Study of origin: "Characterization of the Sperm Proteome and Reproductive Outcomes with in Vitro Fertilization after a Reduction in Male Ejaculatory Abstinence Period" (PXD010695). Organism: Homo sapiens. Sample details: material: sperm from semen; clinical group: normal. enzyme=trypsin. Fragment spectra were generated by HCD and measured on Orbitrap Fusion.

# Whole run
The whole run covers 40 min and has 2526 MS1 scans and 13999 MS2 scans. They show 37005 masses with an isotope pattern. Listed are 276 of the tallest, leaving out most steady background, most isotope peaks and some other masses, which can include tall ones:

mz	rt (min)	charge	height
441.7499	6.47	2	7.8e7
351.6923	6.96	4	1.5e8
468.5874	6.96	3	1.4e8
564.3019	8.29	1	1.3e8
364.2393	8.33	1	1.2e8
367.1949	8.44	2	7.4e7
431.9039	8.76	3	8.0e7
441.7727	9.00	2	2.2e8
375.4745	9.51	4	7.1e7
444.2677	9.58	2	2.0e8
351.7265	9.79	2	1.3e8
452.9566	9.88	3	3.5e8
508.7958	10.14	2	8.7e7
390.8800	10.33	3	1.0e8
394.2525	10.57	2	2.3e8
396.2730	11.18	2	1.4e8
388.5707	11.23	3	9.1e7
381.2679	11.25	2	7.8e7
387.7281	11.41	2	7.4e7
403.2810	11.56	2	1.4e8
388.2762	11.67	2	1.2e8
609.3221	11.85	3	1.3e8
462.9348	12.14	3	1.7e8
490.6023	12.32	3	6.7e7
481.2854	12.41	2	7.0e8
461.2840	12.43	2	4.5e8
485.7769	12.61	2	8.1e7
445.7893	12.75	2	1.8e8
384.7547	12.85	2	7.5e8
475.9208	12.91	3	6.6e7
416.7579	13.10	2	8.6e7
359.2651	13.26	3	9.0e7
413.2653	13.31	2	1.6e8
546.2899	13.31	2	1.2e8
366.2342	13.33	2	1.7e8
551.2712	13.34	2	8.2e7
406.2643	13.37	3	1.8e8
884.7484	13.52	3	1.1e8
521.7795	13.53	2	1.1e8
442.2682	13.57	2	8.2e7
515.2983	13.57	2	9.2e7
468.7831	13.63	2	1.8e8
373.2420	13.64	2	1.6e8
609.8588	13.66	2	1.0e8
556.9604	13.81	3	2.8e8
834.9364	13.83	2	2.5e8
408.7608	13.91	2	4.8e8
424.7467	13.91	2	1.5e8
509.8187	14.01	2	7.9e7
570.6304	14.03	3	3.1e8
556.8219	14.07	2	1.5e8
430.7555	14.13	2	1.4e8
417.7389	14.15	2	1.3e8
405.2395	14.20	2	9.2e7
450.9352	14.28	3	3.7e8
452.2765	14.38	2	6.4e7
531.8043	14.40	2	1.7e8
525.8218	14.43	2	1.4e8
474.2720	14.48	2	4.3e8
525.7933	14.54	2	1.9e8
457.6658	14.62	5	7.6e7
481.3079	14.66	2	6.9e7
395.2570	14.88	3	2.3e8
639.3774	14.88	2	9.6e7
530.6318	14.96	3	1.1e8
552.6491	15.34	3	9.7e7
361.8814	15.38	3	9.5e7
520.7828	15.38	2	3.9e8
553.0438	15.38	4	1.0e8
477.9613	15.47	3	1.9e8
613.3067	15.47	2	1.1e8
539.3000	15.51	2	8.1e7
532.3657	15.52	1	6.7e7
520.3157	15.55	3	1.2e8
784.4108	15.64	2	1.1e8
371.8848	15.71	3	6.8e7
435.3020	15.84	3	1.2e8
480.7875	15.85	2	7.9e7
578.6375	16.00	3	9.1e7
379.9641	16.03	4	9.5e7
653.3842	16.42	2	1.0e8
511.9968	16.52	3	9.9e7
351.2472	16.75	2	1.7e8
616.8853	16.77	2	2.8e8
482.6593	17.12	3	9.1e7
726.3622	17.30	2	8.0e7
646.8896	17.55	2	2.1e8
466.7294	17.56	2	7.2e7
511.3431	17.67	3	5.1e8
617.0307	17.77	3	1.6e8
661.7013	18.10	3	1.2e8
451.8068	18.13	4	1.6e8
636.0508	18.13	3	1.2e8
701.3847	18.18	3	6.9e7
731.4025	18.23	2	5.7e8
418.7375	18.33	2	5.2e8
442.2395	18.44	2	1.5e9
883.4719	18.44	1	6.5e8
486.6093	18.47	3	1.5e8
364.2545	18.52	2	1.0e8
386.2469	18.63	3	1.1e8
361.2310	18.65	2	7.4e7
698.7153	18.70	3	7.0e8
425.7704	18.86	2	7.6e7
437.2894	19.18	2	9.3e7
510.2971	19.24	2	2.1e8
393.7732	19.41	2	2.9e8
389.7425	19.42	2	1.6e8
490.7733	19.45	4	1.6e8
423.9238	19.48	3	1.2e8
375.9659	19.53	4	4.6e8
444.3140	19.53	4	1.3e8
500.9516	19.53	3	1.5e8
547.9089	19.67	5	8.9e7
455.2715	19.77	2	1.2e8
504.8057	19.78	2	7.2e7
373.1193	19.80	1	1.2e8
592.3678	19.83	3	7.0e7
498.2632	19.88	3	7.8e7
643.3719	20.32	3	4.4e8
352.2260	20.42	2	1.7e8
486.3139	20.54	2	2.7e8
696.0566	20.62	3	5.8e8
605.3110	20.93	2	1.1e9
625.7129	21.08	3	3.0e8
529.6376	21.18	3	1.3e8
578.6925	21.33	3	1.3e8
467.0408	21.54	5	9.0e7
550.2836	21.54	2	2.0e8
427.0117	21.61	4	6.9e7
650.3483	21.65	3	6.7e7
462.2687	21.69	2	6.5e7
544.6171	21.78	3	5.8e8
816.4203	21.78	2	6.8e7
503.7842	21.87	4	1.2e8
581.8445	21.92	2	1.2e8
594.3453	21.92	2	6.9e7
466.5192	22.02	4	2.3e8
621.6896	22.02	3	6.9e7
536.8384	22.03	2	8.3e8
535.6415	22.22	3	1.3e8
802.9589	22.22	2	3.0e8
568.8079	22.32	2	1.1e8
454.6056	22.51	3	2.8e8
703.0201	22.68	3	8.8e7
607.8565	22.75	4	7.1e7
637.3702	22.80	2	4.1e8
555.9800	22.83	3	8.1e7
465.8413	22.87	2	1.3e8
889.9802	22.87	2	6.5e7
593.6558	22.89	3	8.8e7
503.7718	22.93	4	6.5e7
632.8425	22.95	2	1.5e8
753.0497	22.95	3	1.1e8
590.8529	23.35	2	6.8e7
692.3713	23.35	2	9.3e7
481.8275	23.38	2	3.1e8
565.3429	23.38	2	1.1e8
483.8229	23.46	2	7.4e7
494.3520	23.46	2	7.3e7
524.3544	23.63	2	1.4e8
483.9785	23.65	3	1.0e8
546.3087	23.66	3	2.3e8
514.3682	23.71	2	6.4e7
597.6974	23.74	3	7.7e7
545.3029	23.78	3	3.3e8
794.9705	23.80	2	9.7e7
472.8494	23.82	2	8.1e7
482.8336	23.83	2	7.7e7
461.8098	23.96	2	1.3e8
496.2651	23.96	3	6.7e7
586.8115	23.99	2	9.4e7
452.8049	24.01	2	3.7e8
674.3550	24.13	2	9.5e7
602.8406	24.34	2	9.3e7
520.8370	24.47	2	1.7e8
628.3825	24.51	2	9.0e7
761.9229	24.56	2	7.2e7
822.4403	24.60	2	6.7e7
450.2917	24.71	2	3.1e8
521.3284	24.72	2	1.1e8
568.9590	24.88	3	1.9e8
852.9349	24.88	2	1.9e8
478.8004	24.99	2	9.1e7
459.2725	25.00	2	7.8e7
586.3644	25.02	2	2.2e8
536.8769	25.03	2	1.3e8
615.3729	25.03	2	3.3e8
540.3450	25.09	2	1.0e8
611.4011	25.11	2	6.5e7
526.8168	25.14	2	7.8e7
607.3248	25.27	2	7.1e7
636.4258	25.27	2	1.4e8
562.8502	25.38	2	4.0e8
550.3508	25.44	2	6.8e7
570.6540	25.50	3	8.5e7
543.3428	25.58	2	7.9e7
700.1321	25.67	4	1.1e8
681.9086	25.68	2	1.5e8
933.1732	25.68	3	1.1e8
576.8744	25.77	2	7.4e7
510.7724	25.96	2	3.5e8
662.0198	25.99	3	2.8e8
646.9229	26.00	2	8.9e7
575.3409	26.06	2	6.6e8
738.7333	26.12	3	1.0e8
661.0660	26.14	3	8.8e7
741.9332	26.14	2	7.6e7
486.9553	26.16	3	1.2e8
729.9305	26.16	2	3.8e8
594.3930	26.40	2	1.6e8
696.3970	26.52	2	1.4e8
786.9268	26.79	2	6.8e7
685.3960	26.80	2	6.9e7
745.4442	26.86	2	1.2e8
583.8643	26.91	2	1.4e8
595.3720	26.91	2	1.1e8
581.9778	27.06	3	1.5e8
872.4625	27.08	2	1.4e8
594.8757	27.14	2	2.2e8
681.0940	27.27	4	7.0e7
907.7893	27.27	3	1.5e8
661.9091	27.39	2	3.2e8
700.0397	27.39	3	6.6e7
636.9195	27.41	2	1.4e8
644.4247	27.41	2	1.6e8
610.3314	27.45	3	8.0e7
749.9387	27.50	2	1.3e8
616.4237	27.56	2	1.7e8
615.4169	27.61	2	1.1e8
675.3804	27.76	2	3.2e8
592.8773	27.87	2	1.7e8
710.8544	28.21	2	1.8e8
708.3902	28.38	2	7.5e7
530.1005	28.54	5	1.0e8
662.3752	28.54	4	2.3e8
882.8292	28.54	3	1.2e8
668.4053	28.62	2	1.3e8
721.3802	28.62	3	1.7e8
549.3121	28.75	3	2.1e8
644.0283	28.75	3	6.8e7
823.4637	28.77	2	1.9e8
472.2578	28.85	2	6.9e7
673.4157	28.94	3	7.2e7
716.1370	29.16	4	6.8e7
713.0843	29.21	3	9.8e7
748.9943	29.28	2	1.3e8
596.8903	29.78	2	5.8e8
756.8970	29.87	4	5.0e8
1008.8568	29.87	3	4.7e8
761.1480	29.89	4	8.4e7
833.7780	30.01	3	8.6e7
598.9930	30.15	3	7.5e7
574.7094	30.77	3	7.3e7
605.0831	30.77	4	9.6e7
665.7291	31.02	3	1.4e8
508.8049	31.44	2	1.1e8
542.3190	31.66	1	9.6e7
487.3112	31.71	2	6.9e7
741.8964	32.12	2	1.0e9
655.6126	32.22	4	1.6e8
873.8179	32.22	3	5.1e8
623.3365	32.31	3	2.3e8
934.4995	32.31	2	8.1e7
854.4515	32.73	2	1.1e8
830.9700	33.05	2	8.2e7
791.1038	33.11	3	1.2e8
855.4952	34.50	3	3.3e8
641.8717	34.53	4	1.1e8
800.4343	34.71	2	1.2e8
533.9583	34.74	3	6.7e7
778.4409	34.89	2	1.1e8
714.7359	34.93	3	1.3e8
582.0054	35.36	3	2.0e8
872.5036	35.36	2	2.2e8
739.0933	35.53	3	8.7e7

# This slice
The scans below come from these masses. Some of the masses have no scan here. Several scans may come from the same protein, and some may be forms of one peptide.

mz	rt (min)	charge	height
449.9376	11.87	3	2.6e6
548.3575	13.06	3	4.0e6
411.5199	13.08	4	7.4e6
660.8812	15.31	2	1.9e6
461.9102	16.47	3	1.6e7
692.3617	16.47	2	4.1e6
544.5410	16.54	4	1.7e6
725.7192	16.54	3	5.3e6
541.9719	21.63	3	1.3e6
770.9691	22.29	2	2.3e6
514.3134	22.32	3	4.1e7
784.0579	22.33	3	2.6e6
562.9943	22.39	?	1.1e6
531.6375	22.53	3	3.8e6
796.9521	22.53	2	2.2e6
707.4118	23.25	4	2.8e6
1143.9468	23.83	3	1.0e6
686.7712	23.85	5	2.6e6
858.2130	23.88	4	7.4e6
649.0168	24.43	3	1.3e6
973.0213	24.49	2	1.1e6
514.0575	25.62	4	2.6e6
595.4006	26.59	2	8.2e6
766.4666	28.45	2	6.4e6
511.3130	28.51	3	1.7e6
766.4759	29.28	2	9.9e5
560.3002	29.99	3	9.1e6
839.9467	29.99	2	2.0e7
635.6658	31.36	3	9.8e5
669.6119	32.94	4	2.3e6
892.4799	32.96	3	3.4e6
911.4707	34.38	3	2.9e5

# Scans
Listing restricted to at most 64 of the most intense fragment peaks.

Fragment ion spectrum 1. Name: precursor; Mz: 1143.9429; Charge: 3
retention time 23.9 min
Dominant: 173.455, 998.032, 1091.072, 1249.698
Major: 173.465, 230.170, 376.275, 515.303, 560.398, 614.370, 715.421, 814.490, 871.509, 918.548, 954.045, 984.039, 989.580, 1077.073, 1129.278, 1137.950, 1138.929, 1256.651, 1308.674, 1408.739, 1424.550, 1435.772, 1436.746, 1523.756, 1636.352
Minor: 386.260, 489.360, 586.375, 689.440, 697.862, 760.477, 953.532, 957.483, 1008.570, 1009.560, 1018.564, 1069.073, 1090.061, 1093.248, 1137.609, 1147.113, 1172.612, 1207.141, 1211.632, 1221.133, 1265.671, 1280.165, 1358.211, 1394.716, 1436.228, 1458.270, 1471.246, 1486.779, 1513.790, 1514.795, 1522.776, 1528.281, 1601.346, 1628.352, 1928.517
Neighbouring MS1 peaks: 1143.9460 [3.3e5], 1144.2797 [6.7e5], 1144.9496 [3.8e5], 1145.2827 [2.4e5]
Ranked matches:
  [TMT6plex]-GVEVTVGHEQEEGGK[TMT6plex]WPYAGTAEAIK[TMT6plex] 99%
Source protein: Glutamine amidotransferase-like class 1 domain-containing protein 3, mitochondrial (GATD3, P0DPI2)
Labelled peaks: 230.170 -> tag ion, 376.275 -> y1+, 386.260 -> b2+, 489.360 -> y2+, 515.303 -> b3+, 560.398 -> y3+, 586.375 -> a4+, 614.370 -> b4+, 689.440 -> y4+, 697.862 -> b11++, 715.421 -> b5+, 760.477 -> y5+, 814.490 -> b6+, 871.509 -> b7+, 918.548 -> y7+, 954.045 -> y14++, 989.580 -> y8+, 998.032 -> b15++, 1008.570 -> b8+, 1009.560 -> y15-H2O++, 1018.564 -> y15++, 1091.072 -> b16++, 1137.609 -> b9+, 1137.950 -> p-H2O+++, 1147.113 -> y17++, 1211.632 -> y18++, 1221.133 -> b18++, 1249.698 -> y10+, 1256.651 -> b19++, 1265.671 -> b10+, 1280.165 -> y19++, 1308.674 -> y20++, 1358.211 -> y21++, 1394.716 -> b11+, 1408.739 -> y22++, 1435.772 -> y11+, 1458.270 -> y23++, 1471.246 -> b24++, 1513.790 -> y24-H2O++, 1522.776 -> y24++, 1523.756 -> b12+

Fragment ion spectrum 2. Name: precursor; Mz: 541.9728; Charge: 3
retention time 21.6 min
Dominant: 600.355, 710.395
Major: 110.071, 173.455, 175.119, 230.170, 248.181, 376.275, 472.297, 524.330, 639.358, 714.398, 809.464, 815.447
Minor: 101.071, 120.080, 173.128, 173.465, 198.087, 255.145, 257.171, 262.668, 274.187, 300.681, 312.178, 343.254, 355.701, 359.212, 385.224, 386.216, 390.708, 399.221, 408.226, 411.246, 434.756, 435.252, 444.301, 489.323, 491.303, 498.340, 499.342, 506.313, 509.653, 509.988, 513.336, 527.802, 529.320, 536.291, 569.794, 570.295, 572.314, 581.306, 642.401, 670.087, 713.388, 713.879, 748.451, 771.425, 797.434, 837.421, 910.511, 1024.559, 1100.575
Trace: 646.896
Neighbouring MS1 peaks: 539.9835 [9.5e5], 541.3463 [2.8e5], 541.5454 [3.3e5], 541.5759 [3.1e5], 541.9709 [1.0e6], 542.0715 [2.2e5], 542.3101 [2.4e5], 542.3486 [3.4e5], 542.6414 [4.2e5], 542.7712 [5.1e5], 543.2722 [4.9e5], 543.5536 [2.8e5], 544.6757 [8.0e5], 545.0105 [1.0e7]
Ranked matches:
  [TMT6plex]-ELQNTVAN[Deamidated]LHVR 99%
Source protein: Secretory carrier-associated membrane protein 2 (SCAMP2, O15127)
Labelled peaks: 101.071 -> imm(Q), 110.071 -> imm(H), 175.119 -> y1+, 230.170 -> tag ion, 262.668 -> y4++, 274.187 -> y2+, 355.701 -> y6++, 359.212 -> b1+, 399.221 -> int(VAN[Deamidated]L), 411.246 -> y3+, 444.301 -> a2+, 472.297 -> b2+, 524.330 -> y4+, 536.291 -> p-NH3+++, 600.355 -> b3+, 639.358 -> y5+, 710.395 -> y6+, 714.398 -> b4+, 797.434 -> b5-H2O+, 809.464 -> y7+, 815.447 -> b5+, 910.511 -> y8+, 1024.559 -> y9+, 1100.575 -> b8+

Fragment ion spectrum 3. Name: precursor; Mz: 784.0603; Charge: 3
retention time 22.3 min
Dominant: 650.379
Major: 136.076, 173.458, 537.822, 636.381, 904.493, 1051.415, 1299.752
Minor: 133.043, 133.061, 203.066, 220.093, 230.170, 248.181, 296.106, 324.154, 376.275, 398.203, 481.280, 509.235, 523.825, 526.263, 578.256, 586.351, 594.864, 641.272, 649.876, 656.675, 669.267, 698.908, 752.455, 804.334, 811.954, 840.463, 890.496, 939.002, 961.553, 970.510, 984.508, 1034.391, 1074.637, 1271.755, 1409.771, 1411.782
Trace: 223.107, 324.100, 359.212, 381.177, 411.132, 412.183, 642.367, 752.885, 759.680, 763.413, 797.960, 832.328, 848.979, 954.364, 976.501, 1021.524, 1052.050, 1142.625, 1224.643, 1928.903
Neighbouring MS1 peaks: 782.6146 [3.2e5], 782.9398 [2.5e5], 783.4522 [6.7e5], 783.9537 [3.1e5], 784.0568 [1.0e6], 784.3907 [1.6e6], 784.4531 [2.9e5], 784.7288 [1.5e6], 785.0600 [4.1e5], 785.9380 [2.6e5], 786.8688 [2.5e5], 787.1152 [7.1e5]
Ranked matches:
  [TMT6plex]-ENMK[TMT6plex]LPQPPEGQC[Carbamidomethyl]YSN 99%
Source protein: Ubiquitin-conjugating enzyme E2 variant 1 (UBE2V1, Q13404)
Labelled peaks: 133.043 -> imm(C(cam)), 133.061 -> y1+, 136.076 -> imm(Y), 203.066 -> y2-NH3+, 220.093 -> y2+, 230.170 -> tag ion, 296.106 -> int(C[Carbamidomethyl]Y-CO), 324.100 -> int(C[Carbamidomethyl]Y), 324.154 -> int(PPE), 359.212 -> b1+, 381.177 -> int(PPEG), 411.132 -> int(C[Carbamidomethyl]YS), 412.183 -> int(PEGQ), 481.280 -> b4++, 509.235 -> int(PPEGQ), 537.822 -> b5++, 586.351 -> b6++, 650.379 -> b7++, 669.267 -> int(PPEGQC[Carbamidomethyl]), 698.908 -> b8++, 811.954 -> b10++, 840.463 -> b11++, 904.493 -> b12++, 954.364 -> y8+, 961.553 -> b4+, 984.508 -> b13++, 1034.391 -> y9-NH3+, 1051.415 -> y9+, 1074.637 -> b5+, 1271.755 -> a7+, 1299.752 -> b7+

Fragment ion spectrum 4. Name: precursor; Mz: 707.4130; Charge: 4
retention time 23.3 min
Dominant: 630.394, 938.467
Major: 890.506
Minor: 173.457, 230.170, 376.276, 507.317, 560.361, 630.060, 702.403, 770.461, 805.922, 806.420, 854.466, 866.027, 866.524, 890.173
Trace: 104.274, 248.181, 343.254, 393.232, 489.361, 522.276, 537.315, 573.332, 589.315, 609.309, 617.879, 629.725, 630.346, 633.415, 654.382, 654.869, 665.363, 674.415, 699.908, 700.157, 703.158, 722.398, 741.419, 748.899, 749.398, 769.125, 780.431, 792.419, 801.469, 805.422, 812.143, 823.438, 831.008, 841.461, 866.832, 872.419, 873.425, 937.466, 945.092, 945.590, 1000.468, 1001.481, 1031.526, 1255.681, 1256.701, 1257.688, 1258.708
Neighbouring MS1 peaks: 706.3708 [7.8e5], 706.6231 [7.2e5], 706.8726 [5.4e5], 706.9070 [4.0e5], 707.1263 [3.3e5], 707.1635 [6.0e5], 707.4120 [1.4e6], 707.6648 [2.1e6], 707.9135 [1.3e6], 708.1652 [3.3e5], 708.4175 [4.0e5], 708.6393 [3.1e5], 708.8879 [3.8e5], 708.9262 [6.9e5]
Ranked matches:
  [TMT6plex]-YESLTDPSK[TMT6plex]LDSGK[TMT6plex]ELK[TMT6plex] 99%
Source protein: Heat shock protein HSP 90-beta (HSP90AB1, P08238) (or a close relative)
Labelled peaks: 230.170 -> tag ion, 376.276 -> y1+, 393.232 -> b1+, 489.361 -> y2+, 522.276 -> b2+, 560.361 -> y6++, 609.309 -> b3+, 617.879 -> y7++, 630.394 -> y11+++, 674.415 -> y8++, 703.158 -> p-NH3++++, 722.398 -> b4+, 769.125 -> y15+++, 770.461 -> int(PSK[TMT6plex]LD), 805.422 -> b5-H2O+, 812.143 -> y16+++, 823.438 -> b5+, 854.466 -> b11++, 938.467 -> b6+, 945.092 -> y11++, 945.590 -> y11++ M+1

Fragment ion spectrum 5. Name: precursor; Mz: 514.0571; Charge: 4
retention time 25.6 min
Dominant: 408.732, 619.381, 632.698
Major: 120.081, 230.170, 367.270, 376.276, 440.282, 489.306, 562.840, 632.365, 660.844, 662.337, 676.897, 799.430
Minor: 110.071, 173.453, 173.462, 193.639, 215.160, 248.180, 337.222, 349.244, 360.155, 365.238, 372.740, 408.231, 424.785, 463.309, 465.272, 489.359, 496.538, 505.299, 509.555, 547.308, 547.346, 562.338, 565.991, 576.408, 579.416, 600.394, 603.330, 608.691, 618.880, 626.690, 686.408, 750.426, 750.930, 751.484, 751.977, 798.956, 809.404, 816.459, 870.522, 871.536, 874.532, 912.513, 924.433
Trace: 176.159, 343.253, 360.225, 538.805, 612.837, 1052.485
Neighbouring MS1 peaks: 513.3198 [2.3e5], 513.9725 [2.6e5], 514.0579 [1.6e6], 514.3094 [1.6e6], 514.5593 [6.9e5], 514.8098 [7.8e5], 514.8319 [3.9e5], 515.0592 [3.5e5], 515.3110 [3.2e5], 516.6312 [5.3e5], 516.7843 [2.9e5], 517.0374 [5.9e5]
Ranked matches:
  [TMT6plex]-RAPFDLFEN[Deamidated]K[TMT6plex]K[TMT6plex] 99%
Source protein: Heat shock protein HSP 90-beta (HSP90AB1, P08238) (or a close relative)
Labelled peaks: 120.081 -> imm(F), 193.639 -> b1++, 230.170 -> tag ion, 360.155 -> int(PFD), 367.270 -> y2++, 376.276 -> y1+, 408.732 -> b5++, 424.785 -> y3++, 440.282 -> b2-NH3+, 465.272 -> b6++, 489.306 -> y4++, 509.555 -> p-H2O++++, 538.805 -> b7++, 562.840 -> y5++, 603.330 -> b8++, 619.381 -> y6++, 660.844 -> b9++, 676.897 -> y7++, 750.426 -> y8++, 750.930 -> y8++ M+1, 798.956 -> y9++, 799.430 -> b5-NH3+, 816.459 -> b5+, 912.513 -> b6-NH3+

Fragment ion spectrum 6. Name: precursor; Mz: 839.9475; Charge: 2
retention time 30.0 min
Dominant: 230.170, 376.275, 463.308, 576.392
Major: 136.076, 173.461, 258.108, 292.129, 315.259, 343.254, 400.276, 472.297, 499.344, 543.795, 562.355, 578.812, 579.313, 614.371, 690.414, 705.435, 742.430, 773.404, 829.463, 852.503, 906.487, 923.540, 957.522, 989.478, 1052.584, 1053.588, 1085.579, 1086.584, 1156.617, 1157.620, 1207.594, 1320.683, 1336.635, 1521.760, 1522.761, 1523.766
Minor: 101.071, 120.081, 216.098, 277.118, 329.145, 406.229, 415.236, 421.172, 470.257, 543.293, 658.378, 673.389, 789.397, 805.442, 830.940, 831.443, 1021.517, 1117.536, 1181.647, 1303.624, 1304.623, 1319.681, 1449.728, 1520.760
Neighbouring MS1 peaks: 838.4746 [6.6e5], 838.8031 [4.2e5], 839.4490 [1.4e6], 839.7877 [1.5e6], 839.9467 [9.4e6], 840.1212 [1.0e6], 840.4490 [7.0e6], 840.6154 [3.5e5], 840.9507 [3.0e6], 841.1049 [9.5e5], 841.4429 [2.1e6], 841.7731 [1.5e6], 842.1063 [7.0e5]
Ranked matches:
  [TMT6plex]-IEWDTDQWK[TMT6plex] 99%
Source protein: Leucine-rich repeat-containing protein 37A (LRRC37A, A6NMS7) (or a close relative)
Labelled peaks: 101.071 -> imm(Q), 230.170 -> tag ion, 315.259 -> a1+, 343.254 -> b1+, 376.275 -> y1+, 472.297 -> b2+, 562.355 -> y2+, 658.378 -> b3+, 673.389 -> y3-NH3+, 690.414 -> y3+, 773.404 -> b4+, 805.442 -> y4+, 830.940 -> p-H2O++, 831.443 -> p-H2O++ M+1, 906.487 -> y5+, 989.478 -> b6+, 1021.517 -> y6+, 1117.536 -> b7+, 1207.594 -> y7+, 1303.624 -> b8+, 1304.623 -> b8+ M+1, 1336.635 -> y8+

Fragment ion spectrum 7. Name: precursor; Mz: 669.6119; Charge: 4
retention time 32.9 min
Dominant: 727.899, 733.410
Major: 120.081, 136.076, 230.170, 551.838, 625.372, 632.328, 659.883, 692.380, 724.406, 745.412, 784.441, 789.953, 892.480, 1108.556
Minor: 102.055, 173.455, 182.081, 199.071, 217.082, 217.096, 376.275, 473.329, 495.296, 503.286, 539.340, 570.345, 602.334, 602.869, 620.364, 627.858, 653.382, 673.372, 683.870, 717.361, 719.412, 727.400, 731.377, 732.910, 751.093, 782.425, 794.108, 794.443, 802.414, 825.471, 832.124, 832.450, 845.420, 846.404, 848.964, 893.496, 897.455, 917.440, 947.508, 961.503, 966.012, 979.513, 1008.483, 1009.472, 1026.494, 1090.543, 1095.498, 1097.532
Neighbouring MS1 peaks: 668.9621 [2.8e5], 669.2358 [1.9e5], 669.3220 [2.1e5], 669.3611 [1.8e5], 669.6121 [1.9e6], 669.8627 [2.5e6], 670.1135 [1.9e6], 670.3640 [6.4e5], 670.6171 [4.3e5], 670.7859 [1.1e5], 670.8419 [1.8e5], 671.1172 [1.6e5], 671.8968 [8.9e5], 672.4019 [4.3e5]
Ranked matches:
  [TMT6plex]-C[Carbamidomethyl]LELFSELAEDK[TMT6plex]ENYK[TMT6plex] 99%
Source protein: Heat shock protein HSP 90-beta (HSP90AB1, P08238)
Labelled peaks: 102.055 -> imm(E), 120.081 -> imm(F), 136.076 -> imm(Y), 199.071 -> int(SE-H2O), 217.082 -> int(SE), 230.170 -> tag ion, 376.275 -> y1+, 503.286 -> b2+, 539.340 -> y2+, 570.345 -> y5++, 602.334 -> int(EDK[TMT6plex]), 627.858 -> y6++, 632.328 -> b3+, 653.382 -> y3+, 673.372 -> int(AEDK[TMT6plex]), 683.870 -> y7-NH3++, 692.380 -> y7++, 727.400 -> b4-H2O+, 727.899 -> y8++, 731.377 -> int(EDK[TMT6plex]E), 745.412 -> b4+, 782.425 -> y4+, 784.441 -> y9++, 848.964 -> y10++, 892.480 -> b5+, 947.508 -> b12++, 961.503 -> b6-H2O+, 966.012 -> y12++, 979.513 -> b6+, 1090.543 -> b7-H2O+, 1108.556 -> b7+

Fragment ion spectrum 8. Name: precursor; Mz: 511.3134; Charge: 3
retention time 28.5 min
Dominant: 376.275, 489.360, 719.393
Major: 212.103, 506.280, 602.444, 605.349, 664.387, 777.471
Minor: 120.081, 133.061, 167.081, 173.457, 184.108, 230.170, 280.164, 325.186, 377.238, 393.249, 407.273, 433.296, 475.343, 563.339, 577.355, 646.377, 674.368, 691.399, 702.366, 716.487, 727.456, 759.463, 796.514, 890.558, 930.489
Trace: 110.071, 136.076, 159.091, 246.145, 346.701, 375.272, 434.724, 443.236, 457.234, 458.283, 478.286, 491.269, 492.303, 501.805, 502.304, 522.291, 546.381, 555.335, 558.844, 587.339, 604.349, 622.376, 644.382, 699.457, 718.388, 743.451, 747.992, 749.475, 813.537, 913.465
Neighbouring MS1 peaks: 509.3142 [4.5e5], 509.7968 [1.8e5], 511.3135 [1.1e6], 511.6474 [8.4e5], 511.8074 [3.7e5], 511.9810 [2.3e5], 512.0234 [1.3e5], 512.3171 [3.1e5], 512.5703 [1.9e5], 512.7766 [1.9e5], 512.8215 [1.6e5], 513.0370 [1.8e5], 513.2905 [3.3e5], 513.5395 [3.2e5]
Ranked matches:
  [TMT6plex]-FEVNPNLIK[TMT6plex] 99%
Source protein: CTP synthase 2 (CTPS2, Q9NRF8)
Labelled peaks: 120.081 -> imm(F), 184.108 -> int(NP-CO), 212.103 -> int(NP), 230.170 -> tag ion, 325.186 -> int(PNL), 376.275 -> y1+, 377.238 -> b1+, 407.273 -> y5++, 478.286 -> a2+, 489.360 -> y2+, 506.280 -> b2+, 577.355 -> a3+, 587.339 -> b3-H2O+, 602.444 -> y3+, 605.349 -> b3+, 691.399 -> a4+, 699.457 -> y4-NH3+, 702.366 -> b4-NH3+, 716.487 -> y4+, 719.393 -> b4+, 796.514 -> y5-NH3+, 813.537 -> y5+, 913.465 -> b6-NH3+, 930.489 -> b6+

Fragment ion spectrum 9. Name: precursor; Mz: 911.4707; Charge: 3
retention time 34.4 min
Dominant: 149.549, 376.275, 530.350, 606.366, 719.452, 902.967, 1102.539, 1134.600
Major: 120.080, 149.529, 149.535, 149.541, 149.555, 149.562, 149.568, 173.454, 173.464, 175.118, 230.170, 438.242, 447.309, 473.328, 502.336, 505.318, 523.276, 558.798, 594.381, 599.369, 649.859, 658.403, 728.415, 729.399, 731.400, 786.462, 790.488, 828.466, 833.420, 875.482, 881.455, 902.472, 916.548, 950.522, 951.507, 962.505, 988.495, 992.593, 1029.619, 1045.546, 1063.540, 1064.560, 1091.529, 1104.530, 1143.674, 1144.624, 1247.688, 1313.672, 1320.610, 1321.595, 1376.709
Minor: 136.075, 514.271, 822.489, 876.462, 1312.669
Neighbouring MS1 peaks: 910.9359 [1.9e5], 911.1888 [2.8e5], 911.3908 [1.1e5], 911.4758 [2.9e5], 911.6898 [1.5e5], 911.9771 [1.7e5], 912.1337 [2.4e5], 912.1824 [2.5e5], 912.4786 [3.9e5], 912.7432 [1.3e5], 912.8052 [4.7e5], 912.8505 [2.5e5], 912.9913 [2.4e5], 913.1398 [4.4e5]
Ranked matches:
  [TMT6plex]-QLQEFSTAIEEYNC[Carbamidomethyl]ALTEK[TMT6plex] 99%
Source protein: Centromere/kinetochore protein zw10 homolog (ZW10, O43264)
Labelled peaks: 120.080 -> imm(F), 136.075 -> imm(Y), 230.170 -> tag ion, 376.275 -> y1+, 505.318 -> y2+, 599.369 -> b3+, 606.366 -> y3+, 719.452 -> y4+, 728.415 -> b4+, 790.488 -> y5+, 875.482 -> b5+, 950.522 -> y6+, 962.505 -> b6+, 1045.546 -> b7-H2O+, 1064.560 -> y7+, 1134.600 -> b8+, 1247.688 -> b9+

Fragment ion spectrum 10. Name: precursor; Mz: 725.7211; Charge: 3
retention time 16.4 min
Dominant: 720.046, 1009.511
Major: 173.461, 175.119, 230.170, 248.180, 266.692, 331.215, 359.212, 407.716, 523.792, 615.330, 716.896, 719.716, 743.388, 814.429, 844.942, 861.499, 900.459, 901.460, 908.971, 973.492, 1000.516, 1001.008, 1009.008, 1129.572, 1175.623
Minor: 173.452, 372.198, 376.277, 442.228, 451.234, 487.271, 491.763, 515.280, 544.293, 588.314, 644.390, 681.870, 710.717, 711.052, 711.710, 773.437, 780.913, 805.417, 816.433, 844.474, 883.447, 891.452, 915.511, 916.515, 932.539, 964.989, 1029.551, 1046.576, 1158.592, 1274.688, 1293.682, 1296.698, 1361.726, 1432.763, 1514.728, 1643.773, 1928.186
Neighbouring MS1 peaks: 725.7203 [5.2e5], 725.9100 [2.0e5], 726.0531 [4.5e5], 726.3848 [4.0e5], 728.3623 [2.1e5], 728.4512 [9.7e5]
Ranked matches:
  [TMT6plex]-EQGAQASVENAAEEK[TMT6plex]R 99%
Source protein: Leucine-rich repeat-containing protein 37A (LRRC37A, A6NMS7) (or a close relative)
Labelled peaks: 175.119 -> y1+, 230.170 -> tag ion, 266.692 -> y2++, 331.215 -> y3++, 359.212 -> b1+, 487.271 -> b2+, 515.280 -> y7-NH3++, 523.792 -> y7++, 544.293 -> b3+, 588.314 -> y8++, 615.330 -> b4+, 644.390 -> y3-NH3+, 719.716 -> p-H2O+++, 720.046 -> p-NH3+++, 743.388 -> b5+, 773.437 -> y4-NH3+, 780.913 -> y12++, 814.429 -> b6+, 816.433 -> y13++, 844.474 -> y5-NH3+, 844.942 -> y14++, 861.499 -> y5+, 883.447 -> b7-H2O+, 900.459 -> y15-NH3++, 901.460 -> b7+, 908.971 -> y15++, 915.511 -> y6-NH3+, 932.539 -> y6+, 1000.516 -> b8+, 1001.008 -> b15++, 1029.551 -> y7-NH3+, 1046.576 -> y7+, 1129.572 -> b9+, 1158.592 -> y8-NH3+, 1175.623 -> y8+, 1274.688 -> y9+, 1361.726 -> y10+, 1432.763 -> y11+, 1514.728 -> b13+, 1643.773 -> b14+

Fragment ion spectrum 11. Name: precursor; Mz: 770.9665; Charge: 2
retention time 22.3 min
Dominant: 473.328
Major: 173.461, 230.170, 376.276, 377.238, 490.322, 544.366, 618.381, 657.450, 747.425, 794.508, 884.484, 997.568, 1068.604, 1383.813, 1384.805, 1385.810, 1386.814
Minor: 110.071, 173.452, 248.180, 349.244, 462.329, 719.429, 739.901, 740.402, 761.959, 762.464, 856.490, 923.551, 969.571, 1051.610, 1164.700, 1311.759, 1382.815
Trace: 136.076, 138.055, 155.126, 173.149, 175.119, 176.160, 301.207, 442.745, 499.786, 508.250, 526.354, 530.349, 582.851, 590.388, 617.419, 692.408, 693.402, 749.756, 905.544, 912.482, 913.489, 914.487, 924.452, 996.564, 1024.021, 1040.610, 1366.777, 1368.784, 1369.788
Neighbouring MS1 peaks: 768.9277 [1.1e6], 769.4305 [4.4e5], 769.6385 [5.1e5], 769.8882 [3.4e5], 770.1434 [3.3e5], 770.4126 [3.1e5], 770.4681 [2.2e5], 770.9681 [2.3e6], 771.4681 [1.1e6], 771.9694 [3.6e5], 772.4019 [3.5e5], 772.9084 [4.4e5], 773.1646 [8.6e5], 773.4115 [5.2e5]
Ranked matches:
  [TMT6plex]-FLQEHLAPK[TMT6plex] 99%
Source protein: Isovaleryl-CoA dehydrogenase, mitochondrial (IVD, P26440)
Labelled peaks: 110.071 -> imm(H), 230.170 -> tag ion, 349.244 -> a1+, 376.276 -> y1+, 377.238 -> b1+, 442.745 -> b5++, 462.329 -> a2+, 473.328 -> y2+, 490.322 -> b2+, 508.250 -> int(LQEH), 526.354 -> y3-H2O+, 544.366 -> y3+, 582.851 -> y8++, 590.388 -> a3+, 618.381 -> b3+, 657.450 -> y4+, 719.429 -> a4+, 747.425 -> b4+, 761.959 -> p-H2O++, 794.508 -> y5+, 856.490 -> a5+, 884.484 -> b5+, 905.544 -> y6-H2O+, 923.551 -> y6+, 969.571 -> a6+, 997.568 -> b6+, 1040.610 -> a7+, 1051.610 -> y7+, 1068.604 -> b7+, 1164.700 -> y8+

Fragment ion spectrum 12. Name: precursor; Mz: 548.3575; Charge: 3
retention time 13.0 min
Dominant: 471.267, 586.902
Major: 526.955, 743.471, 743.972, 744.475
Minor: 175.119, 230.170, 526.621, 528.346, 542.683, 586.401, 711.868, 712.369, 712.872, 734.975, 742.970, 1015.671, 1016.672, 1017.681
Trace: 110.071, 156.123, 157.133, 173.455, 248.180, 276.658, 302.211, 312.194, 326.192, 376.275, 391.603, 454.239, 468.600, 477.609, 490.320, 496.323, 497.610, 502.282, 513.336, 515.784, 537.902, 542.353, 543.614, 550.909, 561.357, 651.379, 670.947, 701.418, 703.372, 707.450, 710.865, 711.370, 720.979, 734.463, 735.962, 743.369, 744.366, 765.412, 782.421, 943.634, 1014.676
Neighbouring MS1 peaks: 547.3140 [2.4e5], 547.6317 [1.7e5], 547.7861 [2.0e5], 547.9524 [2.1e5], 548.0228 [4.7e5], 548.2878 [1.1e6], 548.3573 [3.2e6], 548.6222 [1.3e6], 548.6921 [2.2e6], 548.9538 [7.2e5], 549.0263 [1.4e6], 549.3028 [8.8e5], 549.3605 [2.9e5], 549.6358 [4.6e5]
Ranked matches:
  [TMT6plex]-LK[TMT6plex]K[TMT6plex]DPAQR 80%
Source protein: Leucine-rich repeat-containing protein 37A (LRRC37A, A6NMS7) (or a close relative), if the peptide is right
Labelled peaks: 175.119 -> y1+, 230.170 -> tag ion, 454.239 -> y4-NH3+, 471.267 -> y4+, 542.353 -> p-H2O+++, 542.683 -> p-NH3+++, 586.902 -> b4++, 670.947 -> b6++, 734.975 -> b7++

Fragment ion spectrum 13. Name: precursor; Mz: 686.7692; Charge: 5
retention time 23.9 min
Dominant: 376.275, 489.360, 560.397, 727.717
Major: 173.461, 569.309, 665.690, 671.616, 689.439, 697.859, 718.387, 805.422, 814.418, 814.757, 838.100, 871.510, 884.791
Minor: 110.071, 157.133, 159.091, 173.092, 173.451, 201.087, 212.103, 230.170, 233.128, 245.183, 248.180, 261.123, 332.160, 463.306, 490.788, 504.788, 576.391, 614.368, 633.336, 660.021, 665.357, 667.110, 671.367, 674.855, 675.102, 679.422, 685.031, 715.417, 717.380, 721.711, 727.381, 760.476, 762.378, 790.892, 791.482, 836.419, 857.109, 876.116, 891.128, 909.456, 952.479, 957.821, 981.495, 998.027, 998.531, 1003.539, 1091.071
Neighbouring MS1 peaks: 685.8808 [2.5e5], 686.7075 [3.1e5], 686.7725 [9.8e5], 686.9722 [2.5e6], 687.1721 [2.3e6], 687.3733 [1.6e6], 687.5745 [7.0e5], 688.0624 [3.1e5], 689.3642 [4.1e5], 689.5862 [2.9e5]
Same neutral mass as scan 1, at another charge and at about the same time. Recurring here: that scan's b11++, b15++, b16++, y1+, y2+, y3+, y4+ and y5+.
Ranked matches:
  [TMT6plex]-GVEVTVGHEQEEGGK[TMT6plex]WPYAGTAEAIK[TMT6plex] 99%
Source protein: Glutamine amidotransferase-like class 1 domain-containing protein 3, mitochondrial (GATD3, P0DPI2)
Labelled peaks: 110.071 -> imm(H), 159.091 -> imm(W), 173.092 -> int(TA), 201.087 -> int(AE), 230.170 -> tag ion, 233.128 -> int(PY-CO), 245.183 -> y2++, 261.123 -> int(PY), 332.160 -> int(PYA), 376.275 -> y1+, 489.360 -> y2+, 504.788 -> b8++, 560.397 -> y3+, 569.309 -> b9++, 614.368 -> b4+, 633.336 -> b10++, 665.690 -> b15+++, 689.439 -> y4+, 697.859 -> b11++, 715.417 -> b5+, 718.387 -> y11++, 727.717 -> b16+++, 760.476 -> y5+, 762.378 -> b12++, 790.892 -> b13++, 814.418 -> b18+++, 814.757 -> b18+++ M+1, 838.100 -> b19+++, 857.109 -> b20+++, 871.510 -> b7+, 998.027 -> b15++, 998.531 -> b15++ M+1, 1091.071 -> b16++

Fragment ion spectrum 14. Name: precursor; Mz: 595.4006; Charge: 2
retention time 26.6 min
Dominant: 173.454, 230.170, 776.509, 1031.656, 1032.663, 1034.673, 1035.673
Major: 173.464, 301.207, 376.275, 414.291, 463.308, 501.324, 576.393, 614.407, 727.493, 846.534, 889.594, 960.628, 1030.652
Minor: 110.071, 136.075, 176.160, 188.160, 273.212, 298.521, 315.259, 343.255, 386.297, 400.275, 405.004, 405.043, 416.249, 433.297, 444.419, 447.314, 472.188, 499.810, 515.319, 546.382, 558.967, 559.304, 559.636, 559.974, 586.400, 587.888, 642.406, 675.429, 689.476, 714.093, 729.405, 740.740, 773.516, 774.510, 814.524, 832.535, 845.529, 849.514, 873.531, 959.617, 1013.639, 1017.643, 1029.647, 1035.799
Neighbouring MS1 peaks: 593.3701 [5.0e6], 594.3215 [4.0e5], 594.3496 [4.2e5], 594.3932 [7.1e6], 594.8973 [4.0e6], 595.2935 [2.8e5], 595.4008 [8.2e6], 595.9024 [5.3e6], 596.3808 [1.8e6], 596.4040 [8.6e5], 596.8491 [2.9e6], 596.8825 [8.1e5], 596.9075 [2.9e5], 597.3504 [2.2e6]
Ranked matches:
  [TMT6plex]-AISLLSK[TMT6plex] 80%
  [TMT6plex]-ALSLLSK[TMT6plex] 15%
Source protein: Damage-control phosphatase ARMT1 (ARMT1, Q9H993) (or a close relative)
Labelled peaks (best match): 230.170 -> tag ion, 273.212 -> a1+, 301.207 -> b1+, 376.275 -> y1+, 386.297 -> a2+, 414.291 -> b2+, 463.308 -> y2+, 501.324 -> b3+, 576.393 -> y3+, 586.400 -> p-H2O++, 614.407 -> b4+, 689.476 -> y4+, 727.493 -> b5+, 776.509 -> y5+, 814.524 -> b6+, 889.594 -> y6+

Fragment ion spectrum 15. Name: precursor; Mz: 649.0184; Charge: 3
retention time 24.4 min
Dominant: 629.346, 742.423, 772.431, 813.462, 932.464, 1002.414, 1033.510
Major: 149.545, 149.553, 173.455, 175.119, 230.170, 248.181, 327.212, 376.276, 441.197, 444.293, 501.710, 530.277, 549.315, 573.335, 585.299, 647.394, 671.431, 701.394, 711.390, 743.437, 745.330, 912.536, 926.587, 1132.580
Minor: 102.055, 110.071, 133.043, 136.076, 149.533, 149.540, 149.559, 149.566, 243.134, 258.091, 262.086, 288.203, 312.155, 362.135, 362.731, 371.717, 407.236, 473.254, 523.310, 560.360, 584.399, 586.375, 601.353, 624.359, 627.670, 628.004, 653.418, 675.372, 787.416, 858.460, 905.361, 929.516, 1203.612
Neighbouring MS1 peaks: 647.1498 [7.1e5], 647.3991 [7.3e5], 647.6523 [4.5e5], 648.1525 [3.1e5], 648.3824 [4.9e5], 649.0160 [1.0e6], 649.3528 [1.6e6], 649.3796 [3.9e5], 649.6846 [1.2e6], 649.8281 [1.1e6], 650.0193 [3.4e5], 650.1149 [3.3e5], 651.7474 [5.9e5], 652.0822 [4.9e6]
Ranked matches:
  [TMT6plex]-QDGVLAVTC[Carbamidomethyl]AQEGVIR 99%
Source protein: Acyl-coenzyme A thioesterase 8 (ACOT8, O14734)
Labelled peaks: 102.055 -> imm(E), 133.043 -> imm(C(cam)), 175.119 -> y1+, 230.170 -> tag ion, 262.086 -> int(TC[Carbamidomethyl]), 288.203 -> y2+, 444.293 -> y4+, 473.254 -> b2+, 530.277 -> b3+, 573.335 -> y5+, 601.353 -> a4+, 629.346 -> b4+, 701.394 -> y6+, 742.423 -> b5+, 772.431 -> y7+, 813.462 -> b6+, 912.536 -> b7+, 932.464 -> y8+, 1033.510 -> y9+, 1132.580 -> y10+, 1203.612 -> y11+

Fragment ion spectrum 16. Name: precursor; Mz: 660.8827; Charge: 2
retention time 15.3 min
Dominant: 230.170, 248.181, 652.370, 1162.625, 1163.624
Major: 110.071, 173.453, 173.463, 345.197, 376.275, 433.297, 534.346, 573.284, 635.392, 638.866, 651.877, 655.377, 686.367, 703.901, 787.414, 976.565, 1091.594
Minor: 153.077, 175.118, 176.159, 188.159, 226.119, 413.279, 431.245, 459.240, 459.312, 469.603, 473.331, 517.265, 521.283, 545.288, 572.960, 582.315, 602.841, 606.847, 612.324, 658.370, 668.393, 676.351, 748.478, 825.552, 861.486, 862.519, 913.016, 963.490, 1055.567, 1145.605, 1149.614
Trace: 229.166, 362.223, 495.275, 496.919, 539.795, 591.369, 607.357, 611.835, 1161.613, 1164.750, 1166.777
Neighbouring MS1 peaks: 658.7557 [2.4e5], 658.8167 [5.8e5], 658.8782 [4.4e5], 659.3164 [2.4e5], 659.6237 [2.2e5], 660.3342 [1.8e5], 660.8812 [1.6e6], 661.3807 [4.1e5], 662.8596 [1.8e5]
Ranked matches:
  [TMT6plex]-DNNITTGK[TMT6plex] 80%
  [TMT6plex]-DNNLTTGK[TMT6plex] 20%
Source protein: CTP synthase 2 (CTPS2, Q9NRF8) (or a close relative)
Labelled peaks (best match): 230.170 -> tag ion, 345.197 -> b1+, 376.275 -> y1+, 431.245 -> a2+, 433.297 -> y2+, 459.240 -> b2+, 534.346 -> y3+, 545.288 -> a3+, 573.284 -> b3+, 635.392 -> y4+, 651.877 -> p-H2O++, 652.370 -> p-NH3++, 658.370 -> a4+, 686.367 -> b4+, 748.478 -> y5+, 787.414 -> b5+, 862.519 -> y6+, 976.565 -> y7+

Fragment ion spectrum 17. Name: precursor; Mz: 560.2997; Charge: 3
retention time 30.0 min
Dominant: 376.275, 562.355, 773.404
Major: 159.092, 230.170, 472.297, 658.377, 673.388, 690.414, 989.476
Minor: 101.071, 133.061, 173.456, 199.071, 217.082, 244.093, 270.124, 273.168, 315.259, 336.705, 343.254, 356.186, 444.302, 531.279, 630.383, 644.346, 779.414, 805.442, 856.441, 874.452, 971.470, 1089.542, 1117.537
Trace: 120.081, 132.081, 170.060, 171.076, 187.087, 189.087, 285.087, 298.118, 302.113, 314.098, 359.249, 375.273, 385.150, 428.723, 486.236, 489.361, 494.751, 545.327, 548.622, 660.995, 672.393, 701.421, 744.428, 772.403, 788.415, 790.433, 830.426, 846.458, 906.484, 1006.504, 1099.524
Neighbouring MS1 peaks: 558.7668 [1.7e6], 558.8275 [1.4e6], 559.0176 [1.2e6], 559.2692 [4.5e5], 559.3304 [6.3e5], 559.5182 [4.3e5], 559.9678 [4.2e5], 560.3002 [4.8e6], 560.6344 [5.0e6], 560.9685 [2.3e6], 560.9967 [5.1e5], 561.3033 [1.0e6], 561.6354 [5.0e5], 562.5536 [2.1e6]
Same neutral mass as scan 6, at another charge and at about the same time. Recurring here: scan 6's b4+, b6+, b7+, y1+, y2+, y3+, y4+ and y5+.
Ranked matches:
  [TMT6plex]-IEWDTDQWK[TMT6plex] 99%
Source protein: Leucine-rich repeat-containing protein 37A (LRRC37A, A6NMS7) (or a close relative)
Labelled peaks: 101.071 -> imm(Q), 159.092 -> imm(W), 189.087 -> int(DT-CO), 199.071 -> int(DT-H2O), 217.082 -> int(DT), 230.170 -> tag ion, 244.093 -> int(DQ), 273.168 -> y2-NH3++, 302.113 -> int(WD), 315.259 -> a1+, 343.254 -> b1+, 359.249 -> y1-NH3+, 376.275 -> y1+, 444.302 -> a2+, 472.297 -> b2+, 545.327 -> y2-NH3+, 562.355 -> y2+, 630.383 -> a3+, 658.377 -> b3+, 673.388 -> y3-NH3+, 690.414 -> y3+, 773.404 -> b4+, 788.415 -> y4-NH3+, 805.442 -> y4+, 846.458 -> a5+, 856.441 -> b5-H2O+, 874.452 -> b5+, 906.484 -> y5+, 971.470 -> b6-H2O+, 989.476 -> b6+, 1089.542 -> a7+, 1099.524 -> b7-H2O+, 1117.537 -> b7+

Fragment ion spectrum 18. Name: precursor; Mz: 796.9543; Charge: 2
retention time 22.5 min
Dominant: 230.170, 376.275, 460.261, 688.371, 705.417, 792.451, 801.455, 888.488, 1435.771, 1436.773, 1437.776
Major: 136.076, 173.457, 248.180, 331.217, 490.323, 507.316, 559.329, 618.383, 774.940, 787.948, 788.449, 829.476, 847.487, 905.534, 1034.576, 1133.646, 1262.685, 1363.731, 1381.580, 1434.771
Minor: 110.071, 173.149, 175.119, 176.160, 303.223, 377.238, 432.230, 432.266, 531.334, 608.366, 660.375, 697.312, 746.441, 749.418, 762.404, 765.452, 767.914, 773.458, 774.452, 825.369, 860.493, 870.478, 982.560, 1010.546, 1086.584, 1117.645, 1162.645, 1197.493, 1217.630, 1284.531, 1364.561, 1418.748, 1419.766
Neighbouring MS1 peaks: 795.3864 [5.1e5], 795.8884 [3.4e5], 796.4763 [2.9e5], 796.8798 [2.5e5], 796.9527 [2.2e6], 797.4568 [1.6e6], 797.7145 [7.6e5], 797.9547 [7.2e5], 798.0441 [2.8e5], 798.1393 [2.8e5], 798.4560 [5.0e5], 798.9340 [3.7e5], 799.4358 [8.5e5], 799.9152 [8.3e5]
Ranked matches:
  [TMT6plex]-TEVELSPTMK[TMT6plex] 99%
Source protein: Leucine-rich repeat-containing protein 37A (LRRC37A, A6NMS7) (or a close relative)
Labelled peaks: 230.170 -> tag ion, 303.223 -> a1+, 331.217 -> b1+, 376.275 -> y1+, 432.266 -> a2+, 460.261 -> b2+, 507.316 -> y2+, 531.334 -> a3+, 559.329 -> b3+, 608.366 -> y3+, 660.375 -> a4+, 688.371 -> b4+, 705.417 -> y4+, 773.458 -> a5+, 787.948 -> p-H2O++, 788.449 -> p-H2O++ M+1, 792.451 -> y5+, 801.455 -> b5+, 860.493 -> a6+, 870.478 -> b6-H2O+, 888.488 -> b6+, 905.534 -> y6+, 1034.576 -> y7+, 1086.584 -> b8+, 1133.646 -> y8+, 1217.630 -> b9+, 1262.685 -> y9+
Apparently also in the isolation window: [TMT6plex]-FIQQTYPSGGEEQAQYC[Carbamidomethyl]R/3 at m/z 797.72, with 175.119 -> y1+, 490.323 -> b2+, 618.383 -> b3+, 697.312 -> y5+, 746.441 -> b4+, 825.369 -> y6+, 847.487 -> b5+, 1010.546 -> b6+, 1197.493 -> y10+, 1284.531 -> y11+, 1381.580 -> y12+

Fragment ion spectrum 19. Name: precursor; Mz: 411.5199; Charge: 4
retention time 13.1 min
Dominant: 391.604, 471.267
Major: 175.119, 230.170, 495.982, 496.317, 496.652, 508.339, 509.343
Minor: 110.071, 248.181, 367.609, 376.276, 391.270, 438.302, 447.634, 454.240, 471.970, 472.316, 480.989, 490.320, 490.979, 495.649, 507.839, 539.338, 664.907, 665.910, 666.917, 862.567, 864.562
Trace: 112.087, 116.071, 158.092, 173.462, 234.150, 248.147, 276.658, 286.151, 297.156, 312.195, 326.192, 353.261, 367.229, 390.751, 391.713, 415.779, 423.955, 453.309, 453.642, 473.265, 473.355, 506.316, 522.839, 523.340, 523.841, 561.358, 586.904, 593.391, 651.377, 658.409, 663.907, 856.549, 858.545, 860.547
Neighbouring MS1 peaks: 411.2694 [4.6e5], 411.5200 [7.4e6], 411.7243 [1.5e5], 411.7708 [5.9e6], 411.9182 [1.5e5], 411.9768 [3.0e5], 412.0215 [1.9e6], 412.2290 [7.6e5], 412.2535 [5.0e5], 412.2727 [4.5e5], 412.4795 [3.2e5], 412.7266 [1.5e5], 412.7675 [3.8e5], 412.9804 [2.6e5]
Ranked matches:
  [TMT6plex]-LK[TMT6plex]K[TMT6plex]DPAQR 95%
Source protein: Leucine-rich repeat-containing protein 37A (LRRC37A, A6NMS7) (or a close relative)
Labelled peaks: 112.087 -> imm(R-NH3), 158.092 -> y1-NH3+, 175.119 -> y1+, 230.170 -> tag ion, 286.151 -> y2-NH3+, 297.156 -> int(PAQ), 353.261 -> b3+++, 391.604 -> b4+++, 423.955 -> b5+++, 447.634 -> b6+++, 454.240 -> y4-NH3+, 471.267 -> y4+, 490.320 -> b7+++, 586.904 -> b4++

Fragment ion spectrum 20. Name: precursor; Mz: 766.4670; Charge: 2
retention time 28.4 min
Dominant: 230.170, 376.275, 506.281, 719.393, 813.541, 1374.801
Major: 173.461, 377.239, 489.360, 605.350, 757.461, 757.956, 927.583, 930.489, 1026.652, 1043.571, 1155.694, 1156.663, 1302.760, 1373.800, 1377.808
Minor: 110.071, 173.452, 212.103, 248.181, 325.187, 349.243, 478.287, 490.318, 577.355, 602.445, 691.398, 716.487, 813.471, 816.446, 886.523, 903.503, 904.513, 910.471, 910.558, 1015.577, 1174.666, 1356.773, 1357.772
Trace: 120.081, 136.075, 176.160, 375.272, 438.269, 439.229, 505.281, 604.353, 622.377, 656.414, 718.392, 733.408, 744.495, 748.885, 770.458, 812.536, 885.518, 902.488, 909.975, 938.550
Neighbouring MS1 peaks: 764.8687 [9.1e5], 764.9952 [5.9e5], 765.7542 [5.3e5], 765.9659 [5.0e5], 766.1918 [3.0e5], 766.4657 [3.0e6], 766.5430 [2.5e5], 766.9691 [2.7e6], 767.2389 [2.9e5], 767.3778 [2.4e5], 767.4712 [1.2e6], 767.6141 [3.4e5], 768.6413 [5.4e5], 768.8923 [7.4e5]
The same neutral mass as scan 8, in a different charge state and at about the same time. The peaks in common include scan 8's b3+, b4+, b6+, y1+, y2+, y3+, y4+ and y5+.
Ranked matches:
  [TMT6plex]-FEVNPNLIK[TMT6plex] 99%
Source protein: CTP synthase 2 (CTPS2, Q9NRF8)
Labelled peaks: 120.081 -> imm(F), 212.103 -> int(NP), 230.170 -> tag ion, 325.187 -> int(PNL), 349.243 -> a1+, 376.275 -> y1+, 377.239 -> b1+, 438.269 -> int(PNLI), 439.229 -> int(NPNL), 478.287 -> a2+, 489.360 -> y2+, 506.281 -> b2+, 577.355 -> a3+, 602.445 -> y3+, 605.350 -> b3+, 691.398 -> a4+, 716.487 -> y4+, 719.393 -> b4+, 757.461 -> p-H2O++, 757.956 -> p-NH3++, 813.541 -> y5+, 816.446 -> b5+, 902.488 -> a6+, 910.558 -> y6-NH3+, 927.583 -> y6+, 930.489 -> b6+, 1015.577 -> a7+, 1026.652 -> y7+, 1043.571 -> b7+, 1155.694 -> y8+, 1156.663 -> b8+

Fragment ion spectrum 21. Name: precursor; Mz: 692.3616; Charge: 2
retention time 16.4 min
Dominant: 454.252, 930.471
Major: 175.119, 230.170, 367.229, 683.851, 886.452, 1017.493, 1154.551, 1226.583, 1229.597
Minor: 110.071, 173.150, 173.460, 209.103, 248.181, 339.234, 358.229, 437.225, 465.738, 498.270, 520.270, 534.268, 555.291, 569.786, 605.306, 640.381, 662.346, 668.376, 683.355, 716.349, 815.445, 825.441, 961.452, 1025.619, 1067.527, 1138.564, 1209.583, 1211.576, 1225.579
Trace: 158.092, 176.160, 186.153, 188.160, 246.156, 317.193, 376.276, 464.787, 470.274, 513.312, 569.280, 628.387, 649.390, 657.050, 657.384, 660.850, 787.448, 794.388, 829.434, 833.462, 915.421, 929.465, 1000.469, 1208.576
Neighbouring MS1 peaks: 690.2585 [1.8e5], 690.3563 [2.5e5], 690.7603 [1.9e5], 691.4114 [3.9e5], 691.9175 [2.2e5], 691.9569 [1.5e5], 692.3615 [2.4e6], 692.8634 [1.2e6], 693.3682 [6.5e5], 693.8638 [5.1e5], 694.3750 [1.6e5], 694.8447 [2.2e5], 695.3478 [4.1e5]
Ranked matches:
  [TMT6plex]-HMGLFDHAAR 99%
Source protein: Isocitrate dehydrogenase [NAD] subunit alpha, mitochondrial (IDH3A, P50213)
Labelled peaks: 110.071 -> imm(H), 158.092 -> y1-NH3+, 175.119 -> y1+, 209.103 -> int(HA), 230.170 -> tag ion, 246.156 -> y2+, 317.193 -> y3+, 339.234 -> a1+, 367.229 -> b1+, 437.225 -> y4-NH3+, 454.252 -> y4+, 465.738 -> b6++, 470.274 -> a2+, 498.270 -> b2+, 534.268 -> b7++, 555.291 -> b3+, 569.280 -> y5+, 569.786 -> b8++, 605.306 -> b9++, 640.381 -> a4+, 668.376 -> b4+, 683.355 -> p-H2O++, 683.851 -> p-NH3++, 716.349 -> y6+, 787.448 -> a5+, 815.445 -> b5+, 829.434 -> y7+, 886.452 -> y8+, 930.471 -> b6+, 1000.469 -> y9-NH3+, 1017.493 -> y9+, 1067.527 -> b7+, 1138.564 -> b8+

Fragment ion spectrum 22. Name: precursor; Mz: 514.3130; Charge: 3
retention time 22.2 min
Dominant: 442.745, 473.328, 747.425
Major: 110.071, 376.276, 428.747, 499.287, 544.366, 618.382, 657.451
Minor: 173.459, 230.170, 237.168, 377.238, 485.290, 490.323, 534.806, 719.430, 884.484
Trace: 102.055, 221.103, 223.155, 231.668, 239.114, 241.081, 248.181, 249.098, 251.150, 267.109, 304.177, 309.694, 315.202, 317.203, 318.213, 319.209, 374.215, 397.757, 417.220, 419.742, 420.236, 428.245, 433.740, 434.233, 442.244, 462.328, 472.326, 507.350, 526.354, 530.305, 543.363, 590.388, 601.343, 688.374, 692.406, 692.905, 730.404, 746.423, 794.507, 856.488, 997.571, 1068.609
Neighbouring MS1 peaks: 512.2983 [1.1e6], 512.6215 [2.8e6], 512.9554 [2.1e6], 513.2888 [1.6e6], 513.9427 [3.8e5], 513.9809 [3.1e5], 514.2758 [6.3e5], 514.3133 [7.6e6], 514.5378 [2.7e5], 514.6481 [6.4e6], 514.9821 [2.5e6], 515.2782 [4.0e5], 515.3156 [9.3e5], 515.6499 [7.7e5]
The same neutral mass as scan 11, at another charge and at about the same time. The peaks in common include scan 11's b5++, b6+, b7+, y1+, y2+, y3+, y4+ and y5+.
Ranked matches:
  [TMT6plex]-FLQEHLAPK[TMT6plex] 99%
Source protein: Isovaleryl-CoA dehydrogenase, mitochondrial (IVD, P26440)
Labelled peaks: 102.055 -> imm(E), 110.071 -> imm(H), 223.155 -> int(HL-CO), 230.170 -> tag ion, 237.168 -> y2++, 239.114 -> int(EH-CO), 249.098 -> int(EH-H2O), 251.150 -> int(HL), 267.109 -> int(EH), 376.276 -> y1+, 377.238 -> b1+, 397.757 -> y5++, 433.740 -> b5-H2O++, 434.233 -> b5-NH3++, 442.745 -> b5++, 462.328 -> a2+, 473.328 -> y2+, 490.323 -> b2+, 499.287 -> b6++, 526.354 -> y3-H2O+, 534.806 -> b7++, 544.366 -> y3+, 590.388 -> a3+, 618.382 -> b3+, 657.451 -> y4+, 719.430 -> a4+, 730.404 -> b4-NH3+, 747.425 -> b4+, 794.507 -> y5+, 856.488 -> a5+, 884.484 -> b5+, 997.571 -> b6+, 1068.609 -> b7+

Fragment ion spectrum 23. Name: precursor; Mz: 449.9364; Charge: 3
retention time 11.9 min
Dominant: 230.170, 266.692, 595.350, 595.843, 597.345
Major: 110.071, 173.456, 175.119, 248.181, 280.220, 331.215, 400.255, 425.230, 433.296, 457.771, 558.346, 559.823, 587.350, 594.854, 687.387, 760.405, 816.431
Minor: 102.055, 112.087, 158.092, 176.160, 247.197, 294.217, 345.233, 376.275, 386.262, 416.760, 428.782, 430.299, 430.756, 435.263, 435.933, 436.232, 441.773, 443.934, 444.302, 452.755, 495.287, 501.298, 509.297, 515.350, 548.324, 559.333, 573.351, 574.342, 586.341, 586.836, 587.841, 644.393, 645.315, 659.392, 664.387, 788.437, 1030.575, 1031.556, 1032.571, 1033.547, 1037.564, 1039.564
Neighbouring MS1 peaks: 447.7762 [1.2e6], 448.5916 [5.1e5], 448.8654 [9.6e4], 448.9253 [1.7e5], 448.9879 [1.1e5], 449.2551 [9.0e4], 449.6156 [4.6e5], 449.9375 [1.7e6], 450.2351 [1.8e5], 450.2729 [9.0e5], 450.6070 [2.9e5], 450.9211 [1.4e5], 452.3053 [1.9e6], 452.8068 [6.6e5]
Ranked matches:
  [TMT6plex]-TLNEEK[TMT6plex]R 99%
Source protein: Nucleobindin-2 (NUCB2, P80303)
Labelled peaks: 102.055 -> imm(E), 112.087 -> imm(R-NH3), 158.092 -> y1-NH3+, 175.119 -> y1+, 230.170 -> tag ion, 266.692 -> y2++, 331.215 -> b1+, 443.934 -> p-H2O+++, 444.302 -> b2+, 452.755 -> y5++, 509.297 -> y6++, 515.350 -> y2-NH3+, 558.346 -> b3+, 587.350 -> b6++, 644.393 -> y3-NH3+, 659.392 -> a4+, 687.387 -> b4+, 788.437 -> a5+, 816.431 -> b5+

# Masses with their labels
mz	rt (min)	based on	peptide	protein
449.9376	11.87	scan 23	[TMT6plex]-TLNEEK[TMT6plex]R	NUCB2
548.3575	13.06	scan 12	[TMT6plex]-LK[TMT6plex]K[TMT6plex]DPAQR (uncertain)	LRRC37A (or a close relative), if the peptide is right
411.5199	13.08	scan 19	[TMT6plex]-LK[TMT6plex]K[TMT6plex]DPAQR	LRRC37A (or a close relative)
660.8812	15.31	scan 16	[TMT6plex]-DNNITTGK[TMT6plex] (I or L uncertain)	CTPS2 (or a close relative)
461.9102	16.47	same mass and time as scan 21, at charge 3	[TMT6plex]-HMGLFDHAAR	IDH3A
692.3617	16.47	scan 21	[TMT6plex]-HMGLFDHAAR	IDH3A
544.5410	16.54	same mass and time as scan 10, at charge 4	[TMT6plex]-EQGAQASVENAAEEK[TMT6plex]R	LRRC37A (or a close relative)
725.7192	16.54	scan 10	[TMT6plex]-EQGAQASVENAAEEK[TMT6plex]R	LRRC37A (or a close relative)
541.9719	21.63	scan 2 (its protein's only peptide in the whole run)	[TMT6plex]-ELQNTVAN[Deamidated]LHVR	SCAMP2 (rests on one peptide)
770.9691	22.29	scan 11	[TMT6plex]-FLQEHLAPK[TMT6plex]	IVD
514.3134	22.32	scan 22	[TMT6plex]-FLQEHLAPK[TMT6plex]	IVD
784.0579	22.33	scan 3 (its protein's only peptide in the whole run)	[TMT6plex]-ENMK[TMT6plex]LPQPPEGQC[Carbamidomethyl]YSN	UBE2V1 (rests on one peptide)
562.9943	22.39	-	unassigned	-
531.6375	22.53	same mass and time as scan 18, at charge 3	[TMT6plex]-TEVELSPTMK[TMT6plex]	LRRC37A (or a close relative)
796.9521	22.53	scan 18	[TMT6plex]-TEVELSPTMK[TMT6plex]	LRRC37A (or a close relative)
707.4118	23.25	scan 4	[TMT6plex]-YESLTDPSK[TMT6plex]LDSGK[TMT6plex]ELK[TMT6plex]	HSP90AB1 (or a close relative)
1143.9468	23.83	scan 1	[TMT6plex]-GVEVTVGHEQEEGGK[TMT6plex]WPYAGTAEAIK[TMT6plex]	GATD3
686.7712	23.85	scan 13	[TMT6plex]-GVEVTVGHEQEEGGK[TMT6plex]WPYAGTAEAIK[TMT6plex]	GATD3
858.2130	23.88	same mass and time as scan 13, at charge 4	[TMT6plex]-GVEVTVGHEQEEGGK[TMT6plex]WPYAGTAEAIK[TMT6plex]	GATD3
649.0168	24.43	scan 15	[TMT6plex]-QDGVLAVTC[Carbamidomethyl]AQEGVIR	ACOT8
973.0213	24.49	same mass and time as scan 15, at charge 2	[TMT6plex]-QDGVLAVTC[Carbamidomethyl]AQEGVIR	ACOT8
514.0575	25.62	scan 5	[TMT6plex]-RAPFDLFEN[Deamidated]K[TMT6plex]K[TMT6plex]	HSP90AB1 (or a close relative)
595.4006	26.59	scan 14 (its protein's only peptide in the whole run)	[TMT6plex]-AISLLSK[TMT6plex] (I or L uncertain)	ARMT1 (or a close relative) (rests on one peptide)
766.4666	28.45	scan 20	[TMT6plex]-FEVNPNLIK[TMT6plex]	CTPS2
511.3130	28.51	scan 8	[TMT6plex]-FEVNPNLIK[TMT6plex]	CTPS2
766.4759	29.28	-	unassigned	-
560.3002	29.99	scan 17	[TMT6plex]-IEWDTDQWK[TMT6plex]	LRRC37A (or a close relative)
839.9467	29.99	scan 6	[TMT6plex]-IEWDTDQWK[TMT6plex]	LRRC37A (or a close relative)
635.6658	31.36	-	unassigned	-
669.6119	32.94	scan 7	[TMT6plex]-C[Carbamidomethyl]LELFSELAEDK[TMT6plex]ENYK[TMT6plex]	HSP90AB1
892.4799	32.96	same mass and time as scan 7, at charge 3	[TMT6plex]-C[Carbamidomethyl]LELFSELAEDK[TMT6plex]ENYK[TMT6plex]	HSP90AB1
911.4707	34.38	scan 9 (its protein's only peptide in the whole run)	[TMT6plex]-QLQEFSTAIEEYNC[Carbamidomethyl]ALTEK[TMT6plex]	ZW10 (rests on one peptide)

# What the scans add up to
- Scans 4, 5 and 7: 3 peptides of Heat shock protein HSP 90-beta (HSP90AB1, P08238). These scans cover residues 56-72, 338-348 and 412-427 of its 724 residues. 2 of the peptides could also come from a close relative.
- Scans 6, 10, 17, 18 and 19: 4 peptides of Leucine-rich repeat-containing protein 37A (LRRC37A, A6NMS7). These scans cover residues 150-157, 559-568, 1190-1205 and 1539-1547 of its 1700 residues. Each could also come from a close relative. Scan 12 may belong here too.
- Scans 8, 16 and 20: 2 peptides of CTP synthase 2 (CTPS2, Q9NRF8). These scans cover residues 85-92 and 482-490 of its 586 residues. 1 of the peptides could also come from a close relative.